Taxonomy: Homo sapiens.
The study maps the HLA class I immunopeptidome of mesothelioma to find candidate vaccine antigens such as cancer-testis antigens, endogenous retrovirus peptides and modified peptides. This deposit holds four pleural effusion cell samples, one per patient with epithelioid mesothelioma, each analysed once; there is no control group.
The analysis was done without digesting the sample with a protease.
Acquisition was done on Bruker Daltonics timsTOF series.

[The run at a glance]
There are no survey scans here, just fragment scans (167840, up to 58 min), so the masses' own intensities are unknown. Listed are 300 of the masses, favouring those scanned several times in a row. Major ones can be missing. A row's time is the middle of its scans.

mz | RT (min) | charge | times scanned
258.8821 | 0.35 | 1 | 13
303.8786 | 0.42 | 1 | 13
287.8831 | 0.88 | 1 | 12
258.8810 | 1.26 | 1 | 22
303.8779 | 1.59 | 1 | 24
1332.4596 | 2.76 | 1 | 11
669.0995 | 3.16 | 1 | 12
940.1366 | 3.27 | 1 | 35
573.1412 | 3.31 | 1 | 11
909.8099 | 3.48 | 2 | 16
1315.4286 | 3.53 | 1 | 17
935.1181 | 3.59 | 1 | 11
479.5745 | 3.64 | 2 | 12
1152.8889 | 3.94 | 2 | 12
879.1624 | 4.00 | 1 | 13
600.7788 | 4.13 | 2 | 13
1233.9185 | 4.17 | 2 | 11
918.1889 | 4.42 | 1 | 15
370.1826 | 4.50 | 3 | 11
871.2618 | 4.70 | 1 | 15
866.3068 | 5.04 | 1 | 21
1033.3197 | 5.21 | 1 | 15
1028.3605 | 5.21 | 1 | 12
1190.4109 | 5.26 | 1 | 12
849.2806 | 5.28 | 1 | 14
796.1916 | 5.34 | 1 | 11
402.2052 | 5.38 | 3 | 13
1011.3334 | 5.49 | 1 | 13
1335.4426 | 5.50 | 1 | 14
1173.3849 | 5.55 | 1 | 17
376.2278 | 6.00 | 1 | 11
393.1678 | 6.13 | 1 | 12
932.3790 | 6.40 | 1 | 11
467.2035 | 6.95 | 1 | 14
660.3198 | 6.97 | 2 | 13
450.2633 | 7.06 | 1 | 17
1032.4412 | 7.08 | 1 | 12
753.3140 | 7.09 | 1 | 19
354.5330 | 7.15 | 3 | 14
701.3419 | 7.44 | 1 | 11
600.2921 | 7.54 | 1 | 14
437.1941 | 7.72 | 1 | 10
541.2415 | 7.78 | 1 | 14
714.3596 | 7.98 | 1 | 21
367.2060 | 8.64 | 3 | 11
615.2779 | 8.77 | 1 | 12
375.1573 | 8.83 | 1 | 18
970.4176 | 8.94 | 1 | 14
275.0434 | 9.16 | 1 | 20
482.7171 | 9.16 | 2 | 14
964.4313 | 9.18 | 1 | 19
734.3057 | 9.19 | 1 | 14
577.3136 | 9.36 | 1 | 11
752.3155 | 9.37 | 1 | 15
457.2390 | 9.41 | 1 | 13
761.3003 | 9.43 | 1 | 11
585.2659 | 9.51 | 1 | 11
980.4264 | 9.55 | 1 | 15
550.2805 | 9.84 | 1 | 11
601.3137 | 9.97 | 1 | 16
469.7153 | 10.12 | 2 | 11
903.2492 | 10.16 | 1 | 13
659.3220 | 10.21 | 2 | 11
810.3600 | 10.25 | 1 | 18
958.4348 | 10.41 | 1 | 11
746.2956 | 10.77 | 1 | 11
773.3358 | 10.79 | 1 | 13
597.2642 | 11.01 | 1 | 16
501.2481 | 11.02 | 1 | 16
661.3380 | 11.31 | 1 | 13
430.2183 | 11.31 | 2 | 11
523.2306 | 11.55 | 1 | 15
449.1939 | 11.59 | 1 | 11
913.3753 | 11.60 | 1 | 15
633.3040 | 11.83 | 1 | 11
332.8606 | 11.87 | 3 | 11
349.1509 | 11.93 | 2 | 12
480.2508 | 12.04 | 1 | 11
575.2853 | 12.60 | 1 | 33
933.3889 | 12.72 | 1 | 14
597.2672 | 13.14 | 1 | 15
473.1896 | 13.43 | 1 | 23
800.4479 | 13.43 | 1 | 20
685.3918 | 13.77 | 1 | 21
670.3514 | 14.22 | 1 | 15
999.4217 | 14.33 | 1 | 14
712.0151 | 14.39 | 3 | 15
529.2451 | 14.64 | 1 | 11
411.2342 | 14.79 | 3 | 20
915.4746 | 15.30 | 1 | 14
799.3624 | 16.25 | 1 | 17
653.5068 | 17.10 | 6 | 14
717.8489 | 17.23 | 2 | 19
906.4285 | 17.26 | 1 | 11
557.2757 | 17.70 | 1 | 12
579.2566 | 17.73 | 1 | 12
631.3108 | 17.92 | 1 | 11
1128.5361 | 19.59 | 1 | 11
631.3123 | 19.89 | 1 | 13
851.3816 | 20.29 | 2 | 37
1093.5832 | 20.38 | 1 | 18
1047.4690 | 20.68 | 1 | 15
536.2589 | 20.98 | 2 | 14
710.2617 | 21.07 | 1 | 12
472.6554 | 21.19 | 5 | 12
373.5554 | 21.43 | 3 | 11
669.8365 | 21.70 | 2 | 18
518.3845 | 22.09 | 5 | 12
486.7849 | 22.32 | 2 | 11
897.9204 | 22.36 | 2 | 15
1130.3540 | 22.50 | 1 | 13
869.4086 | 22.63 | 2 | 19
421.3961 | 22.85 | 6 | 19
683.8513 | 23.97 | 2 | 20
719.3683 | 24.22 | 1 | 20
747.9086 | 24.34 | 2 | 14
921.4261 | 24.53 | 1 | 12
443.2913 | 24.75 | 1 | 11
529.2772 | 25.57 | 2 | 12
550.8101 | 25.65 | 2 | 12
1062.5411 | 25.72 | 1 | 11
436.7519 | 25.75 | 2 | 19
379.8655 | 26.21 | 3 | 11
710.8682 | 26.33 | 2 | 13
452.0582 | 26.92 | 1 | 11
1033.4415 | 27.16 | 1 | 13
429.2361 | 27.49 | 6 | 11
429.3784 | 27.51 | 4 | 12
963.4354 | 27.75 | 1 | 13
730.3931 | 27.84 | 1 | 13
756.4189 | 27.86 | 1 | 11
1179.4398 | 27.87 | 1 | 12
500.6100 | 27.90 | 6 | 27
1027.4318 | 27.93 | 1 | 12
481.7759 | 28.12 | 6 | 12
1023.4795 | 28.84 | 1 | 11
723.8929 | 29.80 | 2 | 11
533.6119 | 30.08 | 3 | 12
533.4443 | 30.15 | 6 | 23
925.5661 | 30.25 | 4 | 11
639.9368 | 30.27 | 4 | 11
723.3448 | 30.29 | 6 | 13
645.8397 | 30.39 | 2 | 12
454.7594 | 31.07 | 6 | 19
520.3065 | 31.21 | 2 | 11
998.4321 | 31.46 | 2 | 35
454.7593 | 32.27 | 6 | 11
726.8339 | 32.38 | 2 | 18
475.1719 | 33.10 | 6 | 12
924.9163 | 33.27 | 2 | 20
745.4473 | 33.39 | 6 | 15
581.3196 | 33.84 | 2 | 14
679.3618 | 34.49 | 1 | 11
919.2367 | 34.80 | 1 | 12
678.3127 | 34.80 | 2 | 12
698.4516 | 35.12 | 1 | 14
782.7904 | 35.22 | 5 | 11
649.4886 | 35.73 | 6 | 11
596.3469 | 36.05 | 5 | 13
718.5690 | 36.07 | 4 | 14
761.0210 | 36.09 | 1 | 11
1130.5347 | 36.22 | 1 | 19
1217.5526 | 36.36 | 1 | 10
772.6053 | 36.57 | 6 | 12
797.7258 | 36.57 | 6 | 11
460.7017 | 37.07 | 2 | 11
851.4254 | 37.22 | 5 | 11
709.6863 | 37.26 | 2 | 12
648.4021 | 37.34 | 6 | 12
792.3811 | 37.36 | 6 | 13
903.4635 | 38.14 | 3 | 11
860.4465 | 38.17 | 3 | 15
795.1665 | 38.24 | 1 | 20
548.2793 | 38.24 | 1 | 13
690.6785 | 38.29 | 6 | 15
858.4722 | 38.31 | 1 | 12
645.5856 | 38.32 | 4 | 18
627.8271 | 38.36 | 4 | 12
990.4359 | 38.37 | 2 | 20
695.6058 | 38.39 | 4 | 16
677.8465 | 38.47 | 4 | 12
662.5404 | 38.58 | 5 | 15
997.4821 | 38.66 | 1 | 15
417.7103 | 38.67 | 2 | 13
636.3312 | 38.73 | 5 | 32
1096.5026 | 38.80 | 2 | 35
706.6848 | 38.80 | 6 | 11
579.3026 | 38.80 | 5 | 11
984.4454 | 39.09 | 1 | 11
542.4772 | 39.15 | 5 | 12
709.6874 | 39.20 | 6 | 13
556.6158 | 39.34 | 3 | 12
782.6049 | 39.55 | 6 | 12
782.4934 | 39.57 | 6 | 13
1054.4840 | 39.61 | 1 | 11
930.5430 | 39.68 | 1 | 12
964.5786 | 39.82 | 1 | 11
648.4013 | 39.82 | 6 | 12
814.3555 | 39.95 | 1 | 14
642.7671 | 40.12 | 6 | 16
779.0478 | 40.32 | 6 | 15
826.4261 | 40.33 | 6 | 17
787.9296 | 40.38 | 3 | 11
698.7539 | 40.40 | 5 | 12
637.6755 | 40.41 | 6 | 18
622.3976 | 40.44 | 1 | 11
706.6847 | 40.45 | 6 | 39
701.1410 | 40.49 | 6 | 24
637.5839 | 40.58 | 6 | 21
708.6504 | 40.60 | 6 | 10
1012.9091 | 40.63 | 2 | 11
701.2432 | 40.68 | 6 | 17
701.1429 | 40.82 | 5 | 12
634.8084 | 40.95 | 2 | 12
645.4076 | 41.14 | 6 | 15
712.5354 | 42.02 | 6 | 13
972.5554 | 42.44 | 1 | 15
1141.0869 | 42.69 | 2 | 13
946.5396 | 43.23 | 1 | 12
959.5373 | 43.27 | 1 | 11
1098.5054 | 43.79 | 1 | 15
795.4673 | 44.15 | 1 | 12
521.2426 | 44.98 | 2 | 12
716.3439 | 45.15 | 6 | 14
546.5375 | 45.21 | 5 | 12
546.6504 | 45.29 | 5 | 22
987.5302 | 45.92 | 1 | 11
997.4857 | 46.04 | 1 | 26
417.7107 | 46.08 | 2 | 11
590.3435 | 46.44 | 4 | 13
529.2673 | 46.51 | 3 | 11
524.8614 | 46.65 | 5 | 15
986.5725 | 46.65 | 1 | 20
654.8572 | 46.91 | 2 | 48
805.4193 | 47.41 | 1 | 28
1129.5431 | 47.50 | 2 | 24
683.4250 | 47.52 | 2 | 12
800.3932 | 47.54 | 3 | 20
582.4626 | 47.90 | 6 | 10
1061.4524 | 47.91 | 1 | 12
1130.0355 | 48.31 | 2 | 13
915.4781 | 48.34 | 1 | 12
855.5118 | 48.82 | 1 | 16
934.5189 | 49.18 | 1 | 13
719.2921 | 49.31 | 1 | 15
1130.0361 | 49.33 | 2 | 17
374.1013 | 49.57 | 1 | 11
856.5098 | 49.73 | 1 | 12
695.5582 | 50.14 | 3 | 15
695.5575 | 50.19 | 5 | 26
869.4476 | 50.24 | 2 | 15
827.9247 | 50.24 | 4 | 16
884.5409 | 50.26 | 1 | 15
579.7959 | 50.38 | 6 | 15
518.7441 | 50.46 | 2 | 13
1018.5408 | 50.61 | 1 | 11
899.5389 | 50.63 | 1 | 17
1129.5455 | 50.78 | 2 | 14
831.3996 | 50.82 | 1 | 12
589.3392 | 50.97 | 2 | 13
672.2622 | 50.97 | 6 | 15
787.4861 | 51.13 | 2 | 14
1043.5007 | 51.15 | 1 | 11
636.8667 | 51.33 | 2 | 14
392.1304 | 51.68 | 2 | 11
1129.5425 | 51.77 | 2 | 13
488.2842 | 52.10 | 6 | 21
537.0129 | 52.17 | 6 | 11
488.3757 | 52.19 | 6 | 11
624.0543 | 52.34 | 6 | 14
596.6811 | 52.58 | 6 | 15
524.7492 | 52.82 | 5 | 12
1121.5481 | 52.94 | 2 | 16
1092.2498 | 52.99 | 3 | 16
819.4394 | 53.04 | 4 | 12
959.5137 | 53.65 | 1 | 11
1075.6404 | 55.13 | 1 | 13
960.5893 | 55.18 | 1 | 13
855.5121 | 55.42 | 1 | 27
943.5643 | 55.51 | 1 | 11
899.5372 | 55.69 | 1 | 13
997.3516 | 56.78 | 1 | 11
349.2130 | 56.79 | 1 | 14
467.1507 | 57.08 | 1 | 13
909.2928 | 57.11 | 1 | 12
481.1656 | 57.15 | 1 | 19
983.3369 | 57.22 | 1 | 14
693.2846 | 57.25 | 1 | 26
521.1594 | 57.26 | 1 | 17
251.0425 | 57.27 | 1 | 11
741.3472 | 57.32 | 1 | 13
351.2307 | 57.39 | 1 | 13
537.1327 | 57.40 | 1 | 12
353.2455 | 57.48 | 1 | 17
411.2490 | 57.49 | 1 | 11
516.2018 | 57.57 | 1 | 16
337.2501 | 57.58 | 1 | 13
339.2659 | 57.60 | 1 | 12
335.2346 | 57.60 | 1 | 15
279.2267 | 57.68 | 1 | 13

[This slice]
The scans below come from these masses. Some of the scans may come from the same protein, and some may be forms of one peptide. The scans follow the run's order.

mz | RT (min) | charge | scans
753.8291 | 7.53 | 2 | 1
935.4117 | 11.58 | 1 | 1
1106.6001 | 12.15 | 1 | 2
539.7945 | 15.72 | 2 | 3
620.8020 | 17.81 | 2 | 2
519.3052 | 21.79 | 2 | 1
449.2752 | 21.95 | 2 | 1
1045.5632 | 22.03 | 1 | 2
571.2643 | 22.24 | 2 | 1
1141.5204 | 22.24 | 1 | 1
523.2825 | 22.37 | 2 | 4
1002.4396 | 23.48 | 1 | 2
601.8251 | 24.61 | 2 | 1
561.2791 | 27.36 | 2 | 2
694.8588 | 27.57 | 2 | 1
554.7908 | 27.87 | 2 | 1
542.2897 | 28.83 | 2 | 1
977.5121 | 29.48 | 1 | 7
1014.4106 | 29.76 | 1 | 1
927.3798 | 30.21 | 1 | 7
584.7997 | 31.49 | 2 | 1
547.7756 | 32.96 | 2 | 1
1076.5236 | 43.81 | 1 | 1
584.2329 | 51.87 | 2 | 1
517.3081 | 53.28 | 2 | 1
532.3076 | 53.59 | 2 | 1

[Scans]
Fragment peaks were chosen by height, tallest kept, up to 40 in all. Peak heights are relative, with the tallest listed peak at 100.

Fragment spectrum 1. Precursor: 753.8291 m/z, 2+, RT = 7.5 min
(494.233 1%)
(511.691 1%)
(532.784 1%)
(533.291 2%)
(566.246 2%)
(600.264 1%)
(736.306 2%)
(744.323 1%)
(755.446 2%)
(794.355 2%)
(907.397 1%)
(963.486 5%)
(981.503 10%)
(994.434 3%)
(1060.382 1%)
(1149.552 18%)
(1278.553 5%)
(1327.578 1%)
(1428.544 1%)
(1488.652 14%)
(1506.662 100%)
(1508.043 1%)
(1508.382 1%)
ID: EVFHSGHSRNSSY
Confidence: 0.90
Source protein: Early estrogen-induced gene 1 protein (EEIG1, Q5T9C2)
Fragment assignments: 566.246 y10^2, 794.355 b7, 907.397 y8, 994.434 y9, 1278.553 y11, 1506.662 parent

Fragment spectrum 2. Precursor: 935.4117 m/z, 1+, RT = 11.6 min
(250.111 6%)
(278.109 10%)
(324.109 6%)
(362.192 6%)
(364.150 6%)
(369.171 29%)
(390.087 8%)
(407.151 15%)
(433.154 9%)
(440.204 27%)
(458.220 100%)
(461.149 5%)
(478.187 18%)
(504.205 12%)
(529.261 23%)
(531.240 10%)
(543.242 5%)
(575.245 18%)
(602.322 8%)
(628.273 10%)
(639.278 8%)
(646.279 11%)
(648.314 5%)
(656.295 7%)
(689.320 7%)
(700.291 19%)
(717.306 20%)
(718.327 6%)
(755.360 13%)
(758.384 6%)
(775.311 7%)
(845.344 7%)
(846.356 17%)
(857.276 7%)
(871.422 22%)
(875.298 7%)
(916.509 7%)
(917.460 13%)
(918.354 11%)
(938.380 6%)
ID: NYEAPAAEA
Confidence: 0.99
Source protein: Diacylglycerol O-acyltransferase 1 (DGAT1, O75907)
Fragment assignments: 250.111 a2, 278.109 b2, 364.150 int(YEA), 369.171 int(EAPA), 407.151 b3, 440.204 y5-H2O, 458.220 y5, 478.187 b4, 529.261 y6, 575.245 b5, 628.273 b6-H2O, 646.279 b6, 689.320 a7, 700.291 b7-NH3, 717.306 b7, 846.356 b8, 918.354 parent-NH3

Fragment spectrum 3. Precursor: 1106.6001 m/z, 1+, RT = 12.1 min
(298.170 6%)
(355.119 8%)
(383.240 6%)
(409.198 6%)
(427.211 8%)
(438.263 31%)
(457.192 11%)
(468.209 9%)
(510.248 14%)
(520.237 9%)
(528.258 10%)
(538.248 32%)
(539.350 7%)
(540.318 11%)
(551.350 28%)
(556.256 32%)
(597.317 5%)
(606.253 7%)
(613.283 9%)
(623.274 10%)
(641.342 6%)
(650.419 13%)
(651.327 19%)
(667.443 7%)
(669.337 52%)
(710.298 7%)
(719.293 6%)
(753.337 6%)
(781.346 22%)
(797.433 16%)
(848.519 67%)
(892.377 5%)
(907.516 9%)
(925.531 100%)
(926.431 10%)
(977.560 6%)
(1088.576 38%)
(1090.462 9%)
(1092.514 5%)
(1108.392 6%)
ID: EEPTVIKKY
Confidence: 0.99
Source protein: Sorting nexin-5 (SNX5, Q9Y5X3)
Fragment assignments: 298.170 int(PTV), 427.211 int(EPTV), 438.263 y3, 457.192 b4, 528.258 a5, 538.248 b5-H2O, 539.350 int(PTVIK), 551.350 y4, 556.256 b5, 641.342 a6, 650.419 y5, 651.327 b6-H2O, 667.443 int(PTVIKK), 669.337 b6, 797.433 b7, 848.519 y7, 907.516 b8-H2O, 925.531 b8, 977.560 y8

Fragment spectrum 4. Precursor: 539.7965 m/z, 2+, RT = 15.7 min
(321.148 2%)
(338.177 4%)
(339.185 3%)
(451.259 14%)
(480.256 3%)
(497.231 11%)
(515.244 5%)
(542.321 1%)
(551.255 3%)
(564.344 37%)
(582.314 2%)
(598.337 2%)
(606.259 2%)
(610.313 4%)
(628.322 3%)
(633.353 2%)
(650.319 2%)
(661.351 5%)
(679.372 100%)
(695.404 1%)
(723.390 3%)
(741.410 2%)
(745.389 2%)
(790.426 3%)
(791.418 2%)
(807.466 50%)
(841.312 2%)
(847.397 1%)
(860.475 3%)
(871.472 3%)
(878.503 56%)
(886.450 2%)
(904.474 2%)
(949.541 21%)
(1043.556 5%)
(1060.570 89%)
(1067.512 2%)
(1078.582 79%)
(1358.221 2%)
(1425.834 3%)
ID: EAAKDLLYR
Confidence: 0.99
Source protein: Sorting nexin-5 (SNX5, Q9Y5X3)
Fragment assignments: 321.148 y2-NH3, 338.177 y2, 451.259 y3, 497.231 b5-H2O, 515.244 b5, 564.344 y4, 610.313 b6-H2O, 628.322 b6, 661.351 y5-H2O, 679.372 y5, 723.390 b7-H2O, 741.410 b7, 790.426 y6-NH3, 791.418 y6-NH3 isotope, 807.466 y6, 860.475 y7-H2O, 878.503 y7, 886.450 b8-H2O, 904.474 b8, 949.541 y8, 1078.582 parent

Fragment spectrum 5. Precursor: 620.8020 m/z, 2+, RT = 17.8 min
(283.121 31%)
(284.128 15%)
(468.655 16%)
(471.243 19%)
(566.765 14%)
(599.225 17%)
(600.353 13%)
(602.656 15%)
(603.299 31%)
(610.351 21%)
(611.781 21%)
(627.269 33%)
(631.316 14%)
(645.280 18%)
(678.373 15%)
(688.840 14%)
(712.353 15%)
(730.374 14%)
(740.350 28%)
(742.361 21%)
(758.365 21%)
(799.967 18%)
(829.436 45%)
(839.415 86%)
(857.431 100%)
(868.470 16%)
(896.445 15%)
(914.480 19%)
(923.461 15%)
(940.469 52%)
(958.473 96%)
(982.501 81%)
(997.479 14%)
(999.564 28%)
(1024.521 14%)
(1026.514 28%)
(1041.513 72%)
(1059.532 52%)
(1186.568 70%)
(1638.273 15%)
ID: EETERIVTTY
Confidence: 0.99
Source protein: Dynamin-2 (DNM2, P50570)
Fragment assignments: 283.121 y2, 471.243 b8-NH3^2, 611.781 parent-H2O^2, 627.269 b5-H2O, 645.280 b5, 730.374 a6, 740.350 b6-H2O, 758.365 b6, 829.436 a7, 839.415 b7-H2O, 857.431 b7, 940.469 b8-H2O, 958.473 b8, 982.501 y8, 1041.513 b9-H2O, 1059.532 b9

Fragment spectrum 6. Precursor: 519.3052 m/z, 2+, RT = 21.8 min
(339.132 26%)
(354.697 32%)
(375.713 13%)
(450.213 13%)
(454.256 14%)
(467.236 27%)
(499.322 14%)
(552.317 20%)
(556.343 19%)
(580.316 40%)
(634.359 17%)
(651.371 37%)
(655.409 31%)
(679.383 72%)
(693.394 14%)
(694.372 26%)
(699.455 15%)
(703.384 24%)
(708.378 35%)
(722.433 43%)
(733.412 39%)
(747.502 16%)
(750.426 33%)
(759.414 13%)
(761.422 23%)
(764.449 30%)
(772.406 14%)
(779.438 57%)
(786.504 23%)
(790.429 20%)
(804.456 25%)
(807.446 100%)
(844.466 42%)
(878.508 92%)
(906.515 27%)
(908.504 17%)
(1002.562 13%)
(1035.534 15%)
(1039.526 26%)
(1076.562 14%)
ID: NHSKIVAGVL
Confidence: 0.99
Source protein: Proteolipid protein 2 (PLP2, Q04941)
Fragment assignments: 339.132 b3, 375.713 b7^2, 450.213 b4-NH3, 467.236 b4, 552.317 a5, 580.316 b5, 679.383 b6, 699.455 y7, 722.433 a7, 733.412 b7-NH3, 750.426 b7, 779.438 a8, 786.504 y8, 790.429 b8-NH3, 807.446 b8, 878.508 a9, 906.515 b9

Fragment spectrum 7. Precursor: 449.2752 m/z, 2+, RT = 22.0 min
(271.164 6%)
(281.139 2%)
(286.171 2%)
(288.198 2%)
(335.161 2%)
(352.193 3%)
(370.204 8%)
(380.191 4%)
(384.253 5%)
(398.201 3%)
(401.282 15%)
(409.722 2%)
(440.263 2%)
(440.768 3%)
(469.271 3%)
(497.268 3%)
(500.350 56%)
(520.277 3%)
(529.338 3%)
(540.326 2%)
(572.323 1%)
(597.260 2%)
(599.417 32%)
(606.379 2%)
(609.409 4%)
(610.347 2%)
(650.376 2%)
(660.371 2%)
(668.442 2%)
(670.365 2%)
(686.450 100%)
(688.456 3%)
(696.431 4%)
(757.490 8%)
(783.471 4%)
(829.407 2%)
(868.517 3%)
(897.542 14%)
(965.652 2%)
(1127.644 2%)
ID: no confident match

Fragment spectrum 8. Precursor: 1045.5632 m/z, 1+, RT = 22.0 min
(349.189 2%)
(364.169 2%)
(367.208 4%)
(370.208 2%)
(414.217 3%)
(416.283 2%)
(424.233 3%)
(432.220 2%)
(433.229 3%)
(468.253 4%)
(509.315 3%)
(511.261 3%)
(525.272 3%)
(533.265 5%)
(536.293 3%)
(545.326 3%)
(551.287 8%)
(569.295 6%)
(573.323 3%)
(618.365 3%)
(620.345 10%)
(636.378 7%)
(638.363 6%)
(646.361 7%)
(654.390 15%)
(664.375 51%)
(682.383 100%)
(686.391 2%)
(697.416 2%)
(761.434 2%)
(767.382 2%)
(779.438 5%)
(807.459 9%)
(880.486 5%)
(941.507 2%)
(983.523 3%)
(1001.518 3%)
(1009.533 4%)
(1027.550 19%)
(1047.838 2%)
ID: HTKTTLPTF
Confidence: 0.99
Source protein: Sorting nexin-5 (SNX5, Q9Y5X3)
Fragment assignments: 367.208 b3, 468.253 b4, 551.287 b5-H2O, 569.295 b5, 654.390 a6, 664.375 b6-H2O, 682.383 b6, 761.434 b7-H2O, 779.438 b7, 807.459 y7, 880.486 b8, 1027.550 parent-H2O

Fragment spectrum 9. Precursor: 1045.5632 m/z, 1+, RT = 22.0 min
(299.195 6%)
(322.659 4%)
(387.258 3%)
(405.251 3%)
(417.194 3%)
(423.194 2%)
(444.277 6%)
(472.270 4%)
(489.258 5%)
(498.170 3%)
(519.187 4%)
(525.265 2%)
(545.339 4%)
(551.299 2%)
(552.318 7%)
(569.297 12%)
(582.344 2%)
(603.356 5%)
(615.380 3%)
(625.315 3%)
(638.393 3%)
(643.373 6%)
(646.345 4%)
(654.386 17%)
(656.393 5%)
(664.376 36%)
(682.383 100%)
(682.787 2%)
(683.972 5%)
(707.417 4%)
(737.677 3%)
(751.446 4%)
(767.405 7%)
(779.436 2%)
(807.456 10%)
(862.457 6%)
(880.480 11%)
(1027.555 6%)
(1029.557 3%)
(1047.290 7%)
Same precursor as scan 8 and at about the same time. Shared peaks include that scan's b5, b6, b7, b8 and y7.
ID: HTKTTLPTF
Confidence: 0.99
Source protein: Sorting nexin-5 (SNX5, Q9Y5X3)
Fragment assignments: 444.277 int(KTTL), 569.297 b5, 654.386 a6, 664.376 b6-H2O, 682.383 b6, 751.446 a7, 779.436 b7, 807.456 y7, 880.480 b8, 1027.555 parent-H2O

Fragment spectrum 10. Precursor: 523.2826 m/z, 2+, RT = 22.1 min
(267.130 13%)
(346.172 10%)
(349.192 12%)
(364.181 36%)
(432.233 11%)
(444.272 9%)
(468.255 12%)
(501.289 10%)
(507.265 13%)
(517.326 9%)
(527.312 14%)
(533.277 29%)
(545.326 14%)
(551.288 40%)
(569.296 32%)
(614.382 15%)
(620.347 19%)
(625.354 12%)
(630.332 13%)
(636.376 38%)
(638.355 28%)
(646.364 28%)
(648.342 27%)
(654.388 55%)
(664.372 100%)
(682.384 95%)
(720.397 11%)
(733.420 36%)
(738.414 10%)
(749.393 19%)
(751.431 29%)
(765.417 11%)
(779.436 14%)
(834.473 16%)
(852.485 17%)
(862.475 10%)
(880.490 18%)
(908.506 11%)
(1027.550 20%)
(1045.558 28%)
The same neutral mass as scan 8, in a different charge state and at about the same time. Shared peaks include that scan's b4, b5, b6, b7 and b8.
ID: HTKTTLPTF
Confidence: 0.99
Source protein: Sorting nexin-5 (SNX5, Q9Y5X3)
Fragment assignments: 267.130 y2, 346.172 y3-H2O, 349.192 b3-H2O, 364.181 y3, 432.233 b8-NH3^2, 444.272 int(KTTL), 468.255 b4, 551.288 b5-H2O, 569.296 b5, 654.388 a6, 664.372 b6-H2O, 682.384 b6, 751.431 a7, 779.436 b7, 852.485 a8, 862.475 b8-H2O, 880.490 b8, 908.506 y8, 1045.558 parent

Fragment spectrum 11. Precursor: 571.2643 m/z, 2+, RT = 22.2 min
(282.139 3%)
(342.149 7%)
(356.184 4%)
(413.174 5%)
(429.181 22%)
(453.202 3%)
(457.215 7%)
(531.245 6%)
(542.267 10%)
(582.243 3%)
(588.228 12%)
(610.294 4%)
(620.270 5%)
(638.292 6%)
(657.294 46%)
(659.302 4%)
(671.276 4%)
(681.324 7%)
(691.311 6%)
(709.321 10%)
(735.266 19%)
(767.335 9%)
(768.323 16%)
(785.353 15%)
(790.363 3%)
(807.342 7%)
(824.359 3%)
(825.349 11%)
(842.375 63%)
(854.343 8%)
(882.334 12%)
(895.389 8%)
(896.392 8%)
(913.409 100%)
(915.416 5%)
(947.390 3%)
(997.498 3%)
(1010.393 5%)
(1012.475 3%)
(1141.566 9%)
ID: EVAGQDISHW
Confidence: 0.99
Source protein: Cytochrome b5 domain-containing protein 1 (CYB5D1, Q6P9G0)
Fragment assignments: 282.139 b3-H2O, 342.149 y2, 356.184 int(VAGQ), 413.174 y7-NH3^2, 429.181 y3, 453.202 int(DISH), 457.215 y8^2, 542.267 y4, 582.243 b6-H2O, 657.294 y5, 767.335 y6-H2O, 768.323 y6-NH3, 785.353 y6, 824.359 y7-H2O, 825.349 y7-NH3, 842.375 y7, 895.389 y8-H2O, 896.392 y8-NH3, 913.409 y8, 1012.475 y9

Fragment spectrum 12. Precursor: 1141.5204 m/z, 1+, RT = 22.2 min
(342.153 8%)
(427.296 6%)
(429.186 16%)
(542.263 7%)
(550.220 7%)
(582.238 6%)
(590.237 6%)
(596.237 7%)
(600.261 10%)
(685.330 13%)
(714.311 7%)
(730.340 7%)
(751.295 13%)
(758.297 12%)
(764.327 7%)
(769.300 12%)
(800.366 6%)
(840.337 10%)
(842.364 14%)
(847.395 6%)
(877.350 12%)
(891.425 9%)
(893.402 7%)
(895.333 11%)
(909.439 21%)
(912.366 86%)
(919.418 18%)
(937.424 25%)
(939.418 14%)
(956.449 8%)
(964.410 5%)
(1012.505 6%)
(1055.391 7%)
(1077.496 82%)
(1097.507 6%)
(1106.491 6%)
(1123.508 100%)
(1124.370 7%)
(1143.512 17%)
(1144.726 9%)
The same neutral mass as scan 11, in a different charge state and at about the same time. Shared peaks include that scan's y2, y3, y4 and y7.
ID: EVAGQDISHW
Confidence: 0.99
Source protein: Cytochrome b5 domain-containing protein 1 (CYB5D1, Q6P9G0)
Fragment assignments: 342.153 y2, 429.186 y3, 542.263 y4, 582.238 b6-H2O, 600.261 b6, 800.366 b8, 842.364 y7, 909.439 a9, 919.418 b9-H2O, 937.424 b9, 1012.505 y9, 1123.508 parent-H2O

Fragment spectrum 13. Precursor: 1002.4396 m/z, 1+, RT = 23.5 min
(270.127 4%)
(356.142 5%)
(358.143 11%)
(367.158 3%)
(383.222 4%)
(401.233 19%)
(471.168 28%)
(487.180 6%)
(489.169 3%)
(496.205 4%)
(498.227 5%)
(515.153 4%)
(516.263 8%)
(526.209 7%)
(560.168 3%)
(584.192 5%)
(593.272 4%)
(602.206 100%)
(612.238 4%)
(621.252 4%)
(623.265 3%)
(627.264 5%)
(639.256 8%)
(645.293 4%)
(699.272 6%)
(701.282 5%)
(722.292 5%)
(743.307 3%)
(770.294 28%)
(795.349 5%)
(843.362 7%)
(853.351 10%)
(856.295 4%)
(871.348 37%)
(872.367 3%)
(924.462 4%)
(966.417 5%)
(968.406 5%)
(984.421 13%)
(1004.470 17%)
ID: MPEEDPATL
Confidence: 0.99
Source protein: Protein HIDE1 (HIDE1, A8MVS5)
Fragment assignments: 356.142 int(PEE), 358.143 b3, 383.222 y4-H2O, 401.233 y4, 471.168 int(PEED), 487.180 b4, 516.263 y5, 584.192 b5-H2O, 602.206 b5, 639.256 int(PEEDPA), 645.293 y6, 699.272 b6, 770.294 b7, 853.351 b8-H2O, 871.348 b8, 984.421 parent-H2O

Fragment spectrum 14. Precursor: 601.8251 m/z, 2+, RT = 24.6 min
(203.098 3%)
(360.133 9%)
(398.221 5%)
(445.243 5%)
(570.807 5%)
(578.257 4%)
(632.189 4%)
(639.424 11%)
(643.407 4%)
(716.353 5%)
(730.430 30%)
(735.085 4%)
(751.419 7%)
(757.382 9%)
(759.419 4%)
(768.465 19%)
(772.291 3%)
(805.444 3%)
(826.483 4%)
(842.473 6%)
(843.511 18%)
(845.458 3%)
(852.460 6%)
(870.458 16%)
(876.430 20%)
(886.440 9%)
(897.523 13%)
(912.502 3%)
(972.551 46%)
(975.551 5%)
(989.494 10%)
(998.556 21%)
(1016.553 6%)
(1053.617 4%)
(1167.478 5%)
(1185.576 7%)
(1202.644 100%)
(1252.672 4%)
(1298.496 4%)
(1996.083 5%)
ID: TEELQRIKW
Confidence: 0.99
Source protein: Cytohesin-4 (CYTH4, Q9UIA0)
Fragment assignments: 203.098 a2, 360.133 b3, 730.430 y5, 757.382 b6, 826.483 y6-NH3, 842.473 a7, 843.511 y6, 852.460 b7-H2O, 870.458 b7, 972.551 y7, 998.556 b8, 1202.644 parent

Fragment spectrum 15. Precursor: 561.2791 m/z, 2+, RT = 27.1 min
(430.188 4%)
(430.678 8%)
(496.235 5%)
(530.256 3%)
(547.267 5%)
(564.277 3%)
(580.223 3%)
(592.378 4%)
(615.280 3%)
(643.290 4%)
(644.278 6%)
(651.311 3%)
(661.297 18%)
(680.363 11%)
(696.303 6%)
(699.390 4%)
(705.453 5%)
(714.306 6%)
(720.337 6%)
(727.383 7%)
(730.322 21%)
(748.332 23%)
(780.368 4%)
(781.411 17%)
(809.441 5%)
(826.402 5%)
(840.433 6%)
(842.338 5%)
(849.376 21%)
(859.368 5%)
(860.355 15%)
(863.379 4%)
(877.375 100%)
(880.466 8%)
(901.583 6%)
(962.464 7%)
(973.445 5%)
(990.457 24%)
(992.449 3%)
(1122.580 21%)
ID: QRDFNSELL
Confidence: 0.99
Source protein: Mediator of RNA polymerase II transcription subunit 17 (MED17, Q9NVC6)
Fragment assignments: 430.188 b7-H2O^2, 430.678 b7-NH3^2, 643.290 b5-H2O, 644.278 b5-NH3, 661.297 b5, 720.337 a6, 730.322 b6-H2O, 748.332 b6, 849.376 a7, 859.368 b7-H2O, 860.355 b7-NH3, 877.375 b7, 962.464 a8, 990.457 b8

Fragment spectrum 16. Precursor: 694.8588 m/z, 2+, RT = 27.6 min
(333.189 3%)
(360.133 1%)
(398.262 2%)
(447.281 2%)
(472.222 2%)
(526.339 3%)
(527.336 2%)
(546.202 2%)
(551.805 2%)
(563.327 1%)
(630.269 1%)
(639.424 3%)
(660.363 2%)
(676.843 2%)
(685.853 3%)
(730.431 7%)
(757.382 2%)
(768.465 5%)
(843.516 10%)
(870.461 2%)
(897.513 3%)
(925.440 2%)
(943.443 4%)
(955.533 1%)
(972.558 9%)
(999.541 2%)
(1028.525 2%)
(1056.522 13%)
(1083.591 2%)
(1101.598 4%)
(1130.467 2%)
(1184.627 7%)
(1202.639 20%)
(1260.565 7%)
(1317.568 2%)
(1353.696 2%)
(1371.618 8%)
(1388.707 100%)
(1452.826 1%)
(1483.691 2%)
Relative to scan 14, the neutral mass is about 186.07 Da heavier. Recurring here: scan 14's y5, y6 and y7. Shifted by that mass: that scan's b3 to 546.202 (b5 here), b6 to 943.443 (b8 here), b7 to 1056.522 (b9 here), b8 to 1184.627 (b10 here).
ID: GETEELQRIKW
Confidence: 0.99
Source protein: Cytohesin-4 (CYTH4, Q9UIA0)
Fragment assignments: 333.189 y2, 360.133 int(ETE), 472.222 b8^2, 526.339 int(QRIK), 527.336 int(QRIK) isotope, 546.202 b5, 685.853 parent-H2O^2, 730.431 y5, 843.516 y6, 925.440 b8-H2O, 943.443 b8, 955.533 y7-NH3, 972.558 y7, 1028.525 a9, 1056.522 b9, 1083.591 y8-H2O, 1101.598 y8, 1184.627 b10, 1202.639 y9, 1388.707 parent

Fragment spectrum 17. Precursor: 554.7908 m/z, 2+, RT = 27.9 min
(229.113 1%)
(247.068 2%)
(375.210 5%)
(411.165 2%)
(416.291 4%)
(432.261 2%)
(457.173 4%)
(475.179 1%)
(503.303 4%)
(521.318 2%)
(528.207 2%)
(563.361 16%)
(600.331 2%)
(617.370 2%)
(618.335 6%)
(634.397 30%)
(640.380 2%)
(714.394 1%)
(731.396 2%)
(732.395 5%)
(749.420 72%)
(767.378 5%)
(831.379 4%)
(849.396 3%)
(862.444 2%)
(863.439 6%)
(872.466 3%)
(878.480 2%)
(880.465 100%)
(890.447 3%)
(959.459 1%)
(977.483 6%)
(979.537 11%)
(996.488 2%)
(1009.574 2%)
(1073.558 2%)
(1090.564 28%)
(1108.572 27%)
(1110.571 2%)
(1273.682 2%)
ID: EVMDAFRKI
Confidence: 0.99
Source protein: Transcriptional adapter 3 (TADA3, O75528)
Fragment assignments: 229.113 b2, 247.068 int(MD), 375.210 y6^2, 416.291 y3, 432.261 int(FRK), 457.173 b4-H2O, 475.179 b4, 503.303 int(AFRK), 528.207 b5-H2O, 563.361 y4, 617.370 y5-NH3, 634.397 y5, 731.396 y6-H2O, 732.395 y6-NH3, 749.420 y6, 831.379 b7-H2O, 849.396 b7, 862.444 y7-H2O, 863.439 y7-NH3, 880.465 y7, 959.459 b8-H2O, 977.483 b8, 979.537 y8, 1108.572 parent

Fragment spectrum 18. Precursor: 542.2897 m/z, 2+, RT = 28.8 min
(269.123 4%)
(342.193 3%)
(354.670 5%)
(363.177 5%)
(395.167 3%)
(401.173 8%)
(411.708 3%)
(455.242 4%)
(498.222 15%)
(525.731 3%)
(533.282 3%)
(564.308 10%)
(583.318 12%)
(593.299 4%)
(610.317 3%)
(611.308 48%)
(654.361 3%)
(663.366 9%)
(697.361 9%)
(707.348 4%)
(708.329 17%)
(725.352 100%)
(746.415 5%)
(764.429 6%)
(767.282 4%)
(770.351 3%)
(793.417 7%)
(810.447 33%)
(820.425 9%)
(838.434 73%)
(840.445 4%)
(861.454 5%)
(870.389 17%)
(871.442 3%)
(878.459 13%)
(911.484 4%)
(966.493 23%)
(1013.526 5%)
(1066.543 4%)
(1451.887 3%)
ID: ERDPINLQV
Confidence: 0.99
Source protein: Cytohesin-4 (CYTH4, Q9UIA0)
Fragment assignments: 269.123 b2-NH3, 342.193 y3-NH3, 354.670 b6-NH3^2, 363.177 b6^2, 401.173 b3, 498.222 b4, 533.282 parent-H2O^2, 583.318 a5, 593.299 b5-H2O, 611.308 b5, 697.361 a6, 707.348 b6-H2O, 708.329 b6-NH3, 725.352 b6, 810.447 a7, 820.425 b7-H2O, 838.434 b7, 966.493 b8

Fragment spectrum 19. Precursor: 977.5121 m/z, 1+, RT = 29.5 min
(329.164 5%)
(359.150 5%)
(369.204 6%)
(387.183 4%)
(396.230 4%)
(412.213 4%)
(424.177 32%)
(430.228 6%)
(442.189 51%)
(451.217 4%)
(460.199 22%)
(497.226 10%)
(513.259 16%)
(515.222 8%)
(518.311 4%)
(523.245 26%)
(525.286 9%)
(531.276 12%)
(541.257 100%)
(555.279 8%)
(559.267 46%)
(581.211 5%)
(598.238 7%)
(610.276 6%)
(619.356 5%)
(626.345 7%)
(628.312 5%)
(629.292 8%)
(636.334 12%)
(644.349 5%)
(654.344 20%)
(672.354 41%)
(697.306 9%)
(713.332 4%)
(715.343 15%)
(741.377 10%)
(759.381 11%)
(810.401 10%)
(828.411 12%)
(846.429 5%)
ID: ETQTVISSI
Confidence: 0.98
Source protein: Zinc finger protein 106 (ZNF106, Q9H2Y7)
Fragment assignments: 359.150 b3, 430.228 int(TQTV), 442.189 b4-H2O, 460.199 b4, 518.311 y5, 531.276 a5, 541.257 b5-H2O, 559.267 b5, 619.356 y6, 644.349 a6, 654.344 b6-H2O, 672.354 b6, 741.377 b7-H2O, 759.381 b7, 828.411 b8-H2O, 846.429 b8

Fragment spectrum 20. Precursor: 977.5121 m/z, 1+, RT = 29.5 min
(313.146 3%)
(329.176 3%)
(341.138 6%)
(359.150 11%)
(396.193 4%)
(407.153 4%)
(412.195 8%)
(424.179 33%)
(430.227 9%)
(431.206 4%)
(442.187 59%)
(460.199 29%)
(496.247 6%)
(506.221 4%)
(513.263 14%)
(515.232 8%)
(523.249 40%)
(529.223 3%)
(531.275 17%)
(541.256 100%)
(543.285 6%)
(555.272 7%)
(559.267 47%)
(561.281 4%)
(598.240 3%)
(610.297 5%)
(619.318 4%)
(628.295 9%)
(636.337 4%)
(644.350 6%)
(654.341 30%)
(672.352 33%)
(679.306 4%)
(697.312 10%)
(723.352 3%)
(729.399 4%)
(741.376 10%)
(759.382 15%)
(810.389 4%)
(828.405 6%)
The same precursor as scan 19 and at about the same time. Shared peaks include scan 19's b3, b4, b5, b6 and b7.
ID: ETQTVISSI
Confidence: 0.99
Source protein: Zinc finger protein 106 (ZNF106, Q9H2Y7)
Fragment assignments: 329.176 int(QTV), 359.150 b3, 430.227 int(TQTV), 442.187 b4-H2O, 460.199 b4, 531.275 a5, 541.256 b5-H2O, 559.267 b5, 644.350 a6, 654.341 b6-H2O, 672.352 b6, 741.376 b7-H2O, 759.382 b7, 828.405 b8-H2O

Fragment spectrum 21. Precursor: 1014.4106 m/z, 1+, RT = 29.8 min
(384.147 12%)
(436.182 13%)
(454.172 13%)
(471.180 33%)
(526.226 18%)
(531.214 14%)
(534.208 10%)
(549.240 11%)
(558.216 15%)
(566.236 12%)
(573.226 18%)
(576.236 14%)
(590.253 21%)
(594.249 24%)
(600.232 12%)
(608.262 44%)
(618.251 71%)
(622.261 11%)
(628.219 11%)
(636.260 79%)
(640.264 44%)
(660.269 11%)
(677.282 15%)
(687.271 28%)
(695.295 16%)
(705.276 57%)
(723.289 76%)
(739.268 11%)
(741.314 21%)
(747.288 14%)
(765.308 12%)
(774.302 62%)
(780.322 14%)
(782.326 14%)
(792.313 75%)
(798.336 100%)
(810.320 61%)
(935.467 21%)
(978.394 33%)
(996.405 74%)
ID: SEGTGGFSSW
Confidence: 0.99
Source protein: Zinc finger protein 106 (ZNF106, Q9H2Y7)
Fragment assignments: 471.180 b6-H2O, 526.226 y4, 608.262 a7, 618.251 b7-H2O, 622.261 y6-H2O, 636.260 b7, 640.264 y6, 695.295 a8, 705.276 b8-H2O, 723.289 b8, 741.314 y7, 780.322 y8-H2O, 782.326 a9, 792.313 b9-H2O, 798.336 y8, 810.320 b9, 996.405 parent-H2O

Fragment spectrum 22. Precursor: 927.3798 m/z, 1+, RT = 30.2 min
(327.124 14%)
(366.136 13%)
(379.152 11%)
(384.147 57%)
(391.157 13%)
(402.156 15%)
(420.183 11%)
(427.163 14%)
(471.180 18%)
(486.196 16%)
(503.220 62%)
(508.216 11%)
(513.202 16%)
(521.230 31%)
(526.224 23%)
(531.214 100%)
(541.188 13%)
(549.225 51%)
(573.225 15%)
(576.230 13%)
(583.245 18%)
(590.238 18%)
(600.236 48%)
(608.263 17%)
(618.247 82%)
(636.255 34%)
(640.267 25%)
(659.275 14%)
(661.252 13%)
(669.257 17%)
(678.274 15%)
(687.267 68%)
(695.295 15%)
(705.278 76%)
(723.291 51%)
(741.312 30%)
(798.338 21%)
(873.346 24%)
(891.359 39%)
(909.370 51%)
Against scan 21, the neutral mass is about 87.03 Da lighter. The peaks in common include that scan's y4, y6, y7 and y8. Shifted by that mass: that scan's b7 to 549.225 (b6 here), b8 to 636.255 (b7 here), b9 to 723.291 (b8 here).
ID: EGTGGFSSW
Confidence: 0.99
Source protein: Zinc finger protein 106 (ZNF106, Q9H2Y7)
Fragment assignments: 327.124 b4-H2O, 379.152 int(GFSS), 384.147 b5-H2O, 402.156 b5, 508.216 y4-H2O, 521.230 a6, 526.224 y4, 531.214 b6-H2O, 549.225 b6, 583.245 y5, 608.263 a7, 618.247 b7-H2O, 636.255 b7, 640.267 y6, 695.295 a8, 705.278 b8-H2O, 723.291 b8, 741.312 y7, 798.338 y8, 909.370 parent-H2O

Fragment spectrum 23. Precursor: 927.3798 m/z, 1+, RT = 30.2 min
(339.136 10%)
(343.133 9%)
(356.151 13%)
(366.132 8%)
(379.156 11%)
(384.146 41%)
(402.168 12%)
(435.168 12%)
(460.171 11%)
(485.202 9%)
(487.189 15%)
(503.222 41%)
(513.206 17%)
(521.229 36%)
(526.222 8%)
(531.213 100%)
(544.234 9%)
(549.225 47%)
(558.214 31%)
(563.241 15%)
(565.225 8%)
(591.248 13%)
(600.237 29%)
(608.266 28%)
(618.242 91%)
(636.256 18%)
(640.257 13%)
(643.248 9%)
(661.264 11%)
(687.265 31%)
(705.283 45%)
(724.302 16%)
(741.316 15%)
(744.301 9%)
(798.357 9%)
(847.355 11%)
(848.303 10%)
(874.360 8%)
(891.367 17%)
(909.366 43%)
Same precursor as scan 22 and at about the same time. The peaks in common include that scan's b6, b7, y4, y6 and y7.
ID: EGTGGFSSW
Confidence: 0.99
Source protein: Zinc finger protein 106 (ZNF106, Q9H2Y7)
Fragment assignments: 379.156 y3, 384.146 b5-H2O, 402.168 b5, 521.229 a6, 526.222 y4, 531.213 b6-H2O, 549.225 b6, 565.225 y5-H2O, 608.266 a7, 618.242 b7-H2O, 636.256 b7, 640.257 y6, 705.283 b8-H2O, 741.316 y7, 909.366 parent-H2O

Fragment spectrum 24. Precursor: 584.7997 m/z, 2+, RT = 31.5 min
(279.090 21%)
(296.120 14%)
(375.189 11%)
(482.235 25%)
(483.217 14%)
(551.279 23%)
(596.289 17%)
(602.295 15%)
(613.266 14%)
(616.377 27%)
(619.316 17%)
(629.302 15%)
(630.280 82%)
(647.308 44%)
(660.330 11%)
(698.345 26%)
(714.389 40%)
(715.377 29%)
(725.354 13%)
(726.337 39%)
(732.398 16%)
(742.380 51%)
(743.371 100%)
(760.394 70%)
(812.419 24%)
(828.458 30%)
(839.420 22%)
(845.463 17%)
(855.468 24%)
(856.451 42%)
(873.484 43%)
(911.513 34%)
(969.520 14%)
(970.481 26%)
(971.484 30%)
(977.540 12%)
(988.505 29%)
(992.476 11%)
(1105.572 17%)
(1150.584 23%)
ID: QEKNFLINY
Confidence: 0.99
Source protein: Sorting nexin-5 (SNX5, Q9Y5X3)
Fragment assignments: 279.090 y2-NH3, 296.120 y2, 482.235 b4-H2O, 483.217 b4-NH3, 619.316 a5, 629.302 b5-H2O, 630.280 b5-NH3, 647.308 b5, 732.398 a6, 742.380 b6-H2O, 743.371 b6-NH3, 760.394 b6, 855.468 b7-H2O, 856.451 b7-NH3, 873.484 b7, 911.513 y7, 969.520 b8-H2O, 970.481 b8-NH3, 971.484 b8-NH3 isotope

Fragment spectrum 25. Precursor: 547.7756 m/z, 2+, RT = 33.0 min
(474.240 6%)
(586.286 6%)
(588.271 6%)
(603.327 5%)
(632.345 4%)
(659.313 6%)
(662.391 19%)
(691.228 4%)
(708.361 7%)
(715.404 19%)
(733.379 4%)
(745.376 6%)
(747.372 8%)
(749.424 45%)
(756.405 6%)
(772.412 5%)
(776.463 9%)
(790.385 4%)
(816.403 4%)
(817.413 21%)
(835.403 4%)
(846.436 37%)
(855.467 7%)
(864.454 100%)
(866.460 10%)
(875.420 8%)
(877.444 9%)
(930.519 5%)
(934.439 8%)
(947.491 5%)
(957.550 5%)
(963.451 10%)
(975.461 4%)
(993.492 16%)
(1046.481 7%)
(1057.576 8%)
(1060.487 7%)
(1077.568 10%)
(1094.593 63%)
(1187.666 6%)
ID: TEDSNLRLF
Confidence: 0.98
Source protein: Early estrogen-induced gene 1 protein (EEIG1, Q5T9C2)
Fragment assignments: 662.391 y5, 749.424 y6, 846.436 y7-H2O, 864.454 y7, 993.492 y8

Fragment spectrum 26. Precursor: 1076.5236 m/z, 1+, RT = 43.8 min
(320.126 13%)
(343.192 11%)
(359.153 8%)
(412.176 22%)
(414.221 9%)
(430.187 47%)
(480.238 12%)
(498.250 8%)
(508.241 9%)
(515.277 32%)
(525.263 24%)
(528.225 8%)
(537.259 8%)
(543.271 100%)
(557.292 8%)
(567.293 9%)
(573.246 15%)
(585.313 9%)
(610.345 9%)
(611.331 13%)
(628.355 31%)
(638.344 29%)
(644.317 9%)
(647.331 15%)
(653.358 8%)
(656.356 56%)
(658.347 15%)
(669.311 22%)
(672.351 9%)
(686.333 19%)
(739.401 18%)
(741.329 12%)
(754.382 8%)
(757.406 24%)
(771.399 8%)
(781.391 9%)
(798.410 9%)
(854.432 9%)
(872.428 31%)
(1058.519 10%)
ID: AETQILTDW
Confidence: 0.99
Source protein: Transcriptional adapter 3 (TADA3, O75528)
Fragment assignments: 320.126 y2, 343.192 int(TQI), 359.153 int(ETQ), 412.176 b4-H2O, 430.187 b4, 515.277 a5, 525.263 b5-H2O, 543.271 b5, 628.355 a6, 638.344 b6-H2O, 647.331 y5, 656.356 b6, 739.401 b7-H2O, 757.406 b7, 854.432 b8-H2O, 872.428 b8, 1058.519 parent-H2O

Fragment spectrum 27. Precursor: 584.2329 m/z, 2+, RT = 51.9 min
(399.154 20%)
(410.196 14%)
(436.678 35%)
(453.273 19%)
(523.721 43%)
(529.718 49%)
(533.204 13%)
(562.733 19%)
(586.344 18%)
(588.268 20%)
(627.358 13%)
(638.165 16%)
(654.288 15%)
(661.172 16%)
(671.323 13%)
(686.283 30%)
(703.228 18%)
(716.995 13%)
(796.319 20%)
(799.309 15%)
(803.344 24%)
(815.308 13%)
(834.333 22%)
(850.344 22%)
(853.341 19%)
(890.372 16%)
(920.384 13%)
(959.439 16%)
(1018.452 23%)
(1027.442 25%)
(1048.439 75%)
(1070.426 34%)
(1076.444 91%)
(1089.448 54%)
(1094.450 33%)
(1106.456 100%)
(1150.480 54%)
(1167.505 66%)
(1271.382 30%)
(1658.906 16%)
ID: no peptide assigned

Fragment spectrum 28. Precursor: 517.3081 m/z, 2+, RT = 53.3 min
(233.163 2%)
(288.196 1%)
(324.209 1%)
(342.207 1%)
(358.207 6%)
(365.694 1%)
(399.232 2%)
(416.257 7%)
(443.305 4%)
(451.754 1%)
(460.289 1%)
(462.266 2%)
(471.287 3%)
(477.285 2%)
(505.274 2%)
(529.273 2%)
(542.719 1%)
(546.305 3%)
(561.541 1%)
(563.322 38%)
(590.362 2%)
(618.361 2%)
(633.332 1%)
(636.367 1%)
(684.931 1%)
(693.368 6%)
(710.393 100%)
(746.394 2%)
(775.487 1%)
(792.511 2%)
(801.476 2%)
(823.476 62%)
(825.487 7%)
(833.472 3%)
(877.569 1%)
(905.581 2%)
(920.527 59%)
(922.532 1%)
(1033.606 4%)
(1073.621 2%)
ID: LPIFFGALR
Confidence: 0.99
Source protein: Signal peptide peptidase (HM13, Q8TCT9)
Fragment assignments: 288.196 y2, 342.207 y3-NH3, 358.207 int(PIF), 399.232 y4-NH3, 416.257 y4, 471.287 b4, 505.274 int(PIFF), 546.305 y5-NH3, 563.322 y5, 590.362 a5, 618.361 b5, 633.332 int(PIFFGA), 693.368 y6-NH3, 710.393 y6, 823.476 y7, 920.527 y8, 1033.606 parent

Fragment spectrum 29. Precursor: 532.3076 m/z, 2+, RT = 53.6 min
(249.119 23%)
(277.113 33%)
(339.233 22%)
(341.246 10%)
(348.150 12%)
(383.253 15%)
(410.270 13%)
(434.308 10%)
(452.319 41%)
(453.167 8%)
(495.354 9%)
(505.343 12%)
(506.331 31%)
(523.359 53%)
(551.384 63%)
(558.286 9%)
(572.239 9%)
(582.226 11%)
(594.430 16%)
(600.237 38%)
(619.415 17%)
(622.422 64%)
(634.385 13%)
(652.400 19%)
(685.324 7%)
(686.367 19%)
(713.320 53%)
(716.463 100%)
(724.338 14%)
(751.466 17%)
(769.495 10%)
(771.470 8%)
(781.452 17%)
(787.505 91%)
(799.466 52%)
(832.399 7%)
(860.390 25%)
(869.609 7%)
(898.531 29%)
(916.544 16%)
ID: FEAPIKLVF
Confidence: 0.99
Source protein: Signal peptide peptidase (HM13, Q8TCT9)
Fragment assignments: 249.119 a2, 277.113 b2, 339.233 int(PIK), 341.246 int(KLV), 348.150 b3, 410.270 int(APIK), 452.319 int(PIKL), 506.331 y4, 551.384 int(PIKLV), 558.286 b5, 619.415 y5, 686.367 b6, 716.463 y6, 771.470 a7, 781.452 b7-H2O, 787.505 y7, 799.466 b7, 898.531 b8, 916.544 y8

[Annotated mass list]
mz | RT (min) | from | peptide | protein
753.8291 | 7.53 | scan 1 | EVFHSGHSRNSSY | EEIG1
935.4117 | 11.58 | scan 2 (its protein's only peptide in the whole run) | NYEAPAAEA | DGAT1 (rests on one peptide)
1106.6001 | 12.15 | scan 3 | EEPTVIKKY | SNX5
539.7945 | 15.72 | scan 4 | EAAKDLLYR | SNX5
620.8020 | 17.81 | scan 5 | EETERIVTTY | DNM2
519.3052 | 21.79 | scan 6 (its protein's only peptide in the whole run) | NHSKIVAGVL | PLP2 (rests on one peptide)
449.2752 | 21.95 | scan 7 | not assigned | -
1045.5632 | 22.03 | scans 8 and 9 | HTKTTLPTF | SNX5
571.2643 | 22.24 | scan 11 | EVAGQDISHW | CYB5D1
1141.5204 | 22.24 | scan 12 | EVAGQDISHW | CYB5D1
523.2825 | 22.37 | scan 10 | HTKTTLPTF | SNX5
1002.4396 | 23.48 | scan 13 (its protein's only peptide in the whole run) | MPEEDPATL | HIDE1 (rests on one peptide)
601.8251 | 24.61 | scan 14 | TEELQRIKW | CYTH4
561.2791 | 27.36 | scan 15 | QRDFNSELL | MED17
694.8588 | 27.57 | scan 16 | GETEELQRIKW | CYTH4
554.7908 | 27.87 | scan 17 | EVMDAFRKI | TADA3
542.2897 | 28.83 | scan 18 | ERDPINLQV | CYTH4
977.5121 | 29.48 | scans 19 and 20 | ETQTVISSI | ZNF106
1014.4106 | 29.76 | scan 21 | SEGTGGFSSW | ZNF106
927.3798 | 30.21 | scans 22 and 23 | EGTGGFSSW | ZNF106
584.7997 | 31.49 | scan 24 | QEKNFLINY | SNX5
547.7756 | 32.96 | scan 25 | TEDSNLRLF | EEIG1
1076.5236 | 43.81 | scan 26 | AETQILTDW | TADA3
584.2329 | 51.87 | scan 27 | not assigned | -
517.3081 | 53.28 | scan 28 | LPIFFGALR | HM13
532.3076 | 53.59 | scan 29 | FEAPIKLVF | HM13

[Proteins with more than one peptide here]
- Scans 1 and 25: 2 peptides of Early estrogen-induced gene 1 protein (EEIG1, Q5T9C2). These scans cover residues 220-232 and 345-353 of its 384 residues.
- Scans 3, 4, 8, 9, 10 and 24: 4 peptides of Sorting nexin-5 (SNX5, Q9Y5X3). These scans cover residues 50-58, 211-219, 257-265 and 303-311 of its 404 residues.
- Scans 14, 16 and 18: 3 peptides of Cytohesin-4 (CYTH4, Q9UIA0). These scans cover residues 14-24 and 117-125 of its 394 residues.
- Scans 17 and 26: 2 peptides of Transcriptional adapter 3 (TADA3, O75528). These scans cover residues 66-74 and 390-398 of its 432 residues.
- Scans 19, 20, 21, 22 and 23: 3 peptides of Zinc finger protein 106 (ZNF106, Q9H2Y7). These scans cover residues 207-216 and 1495-1503 of its 1883 residues.
- Scans 28 and 29: 2 peptides of Signal peptide peptidase (HM13, Q8TCT9). These scans cover residues 45-53 and 236-244 of its 377 residues.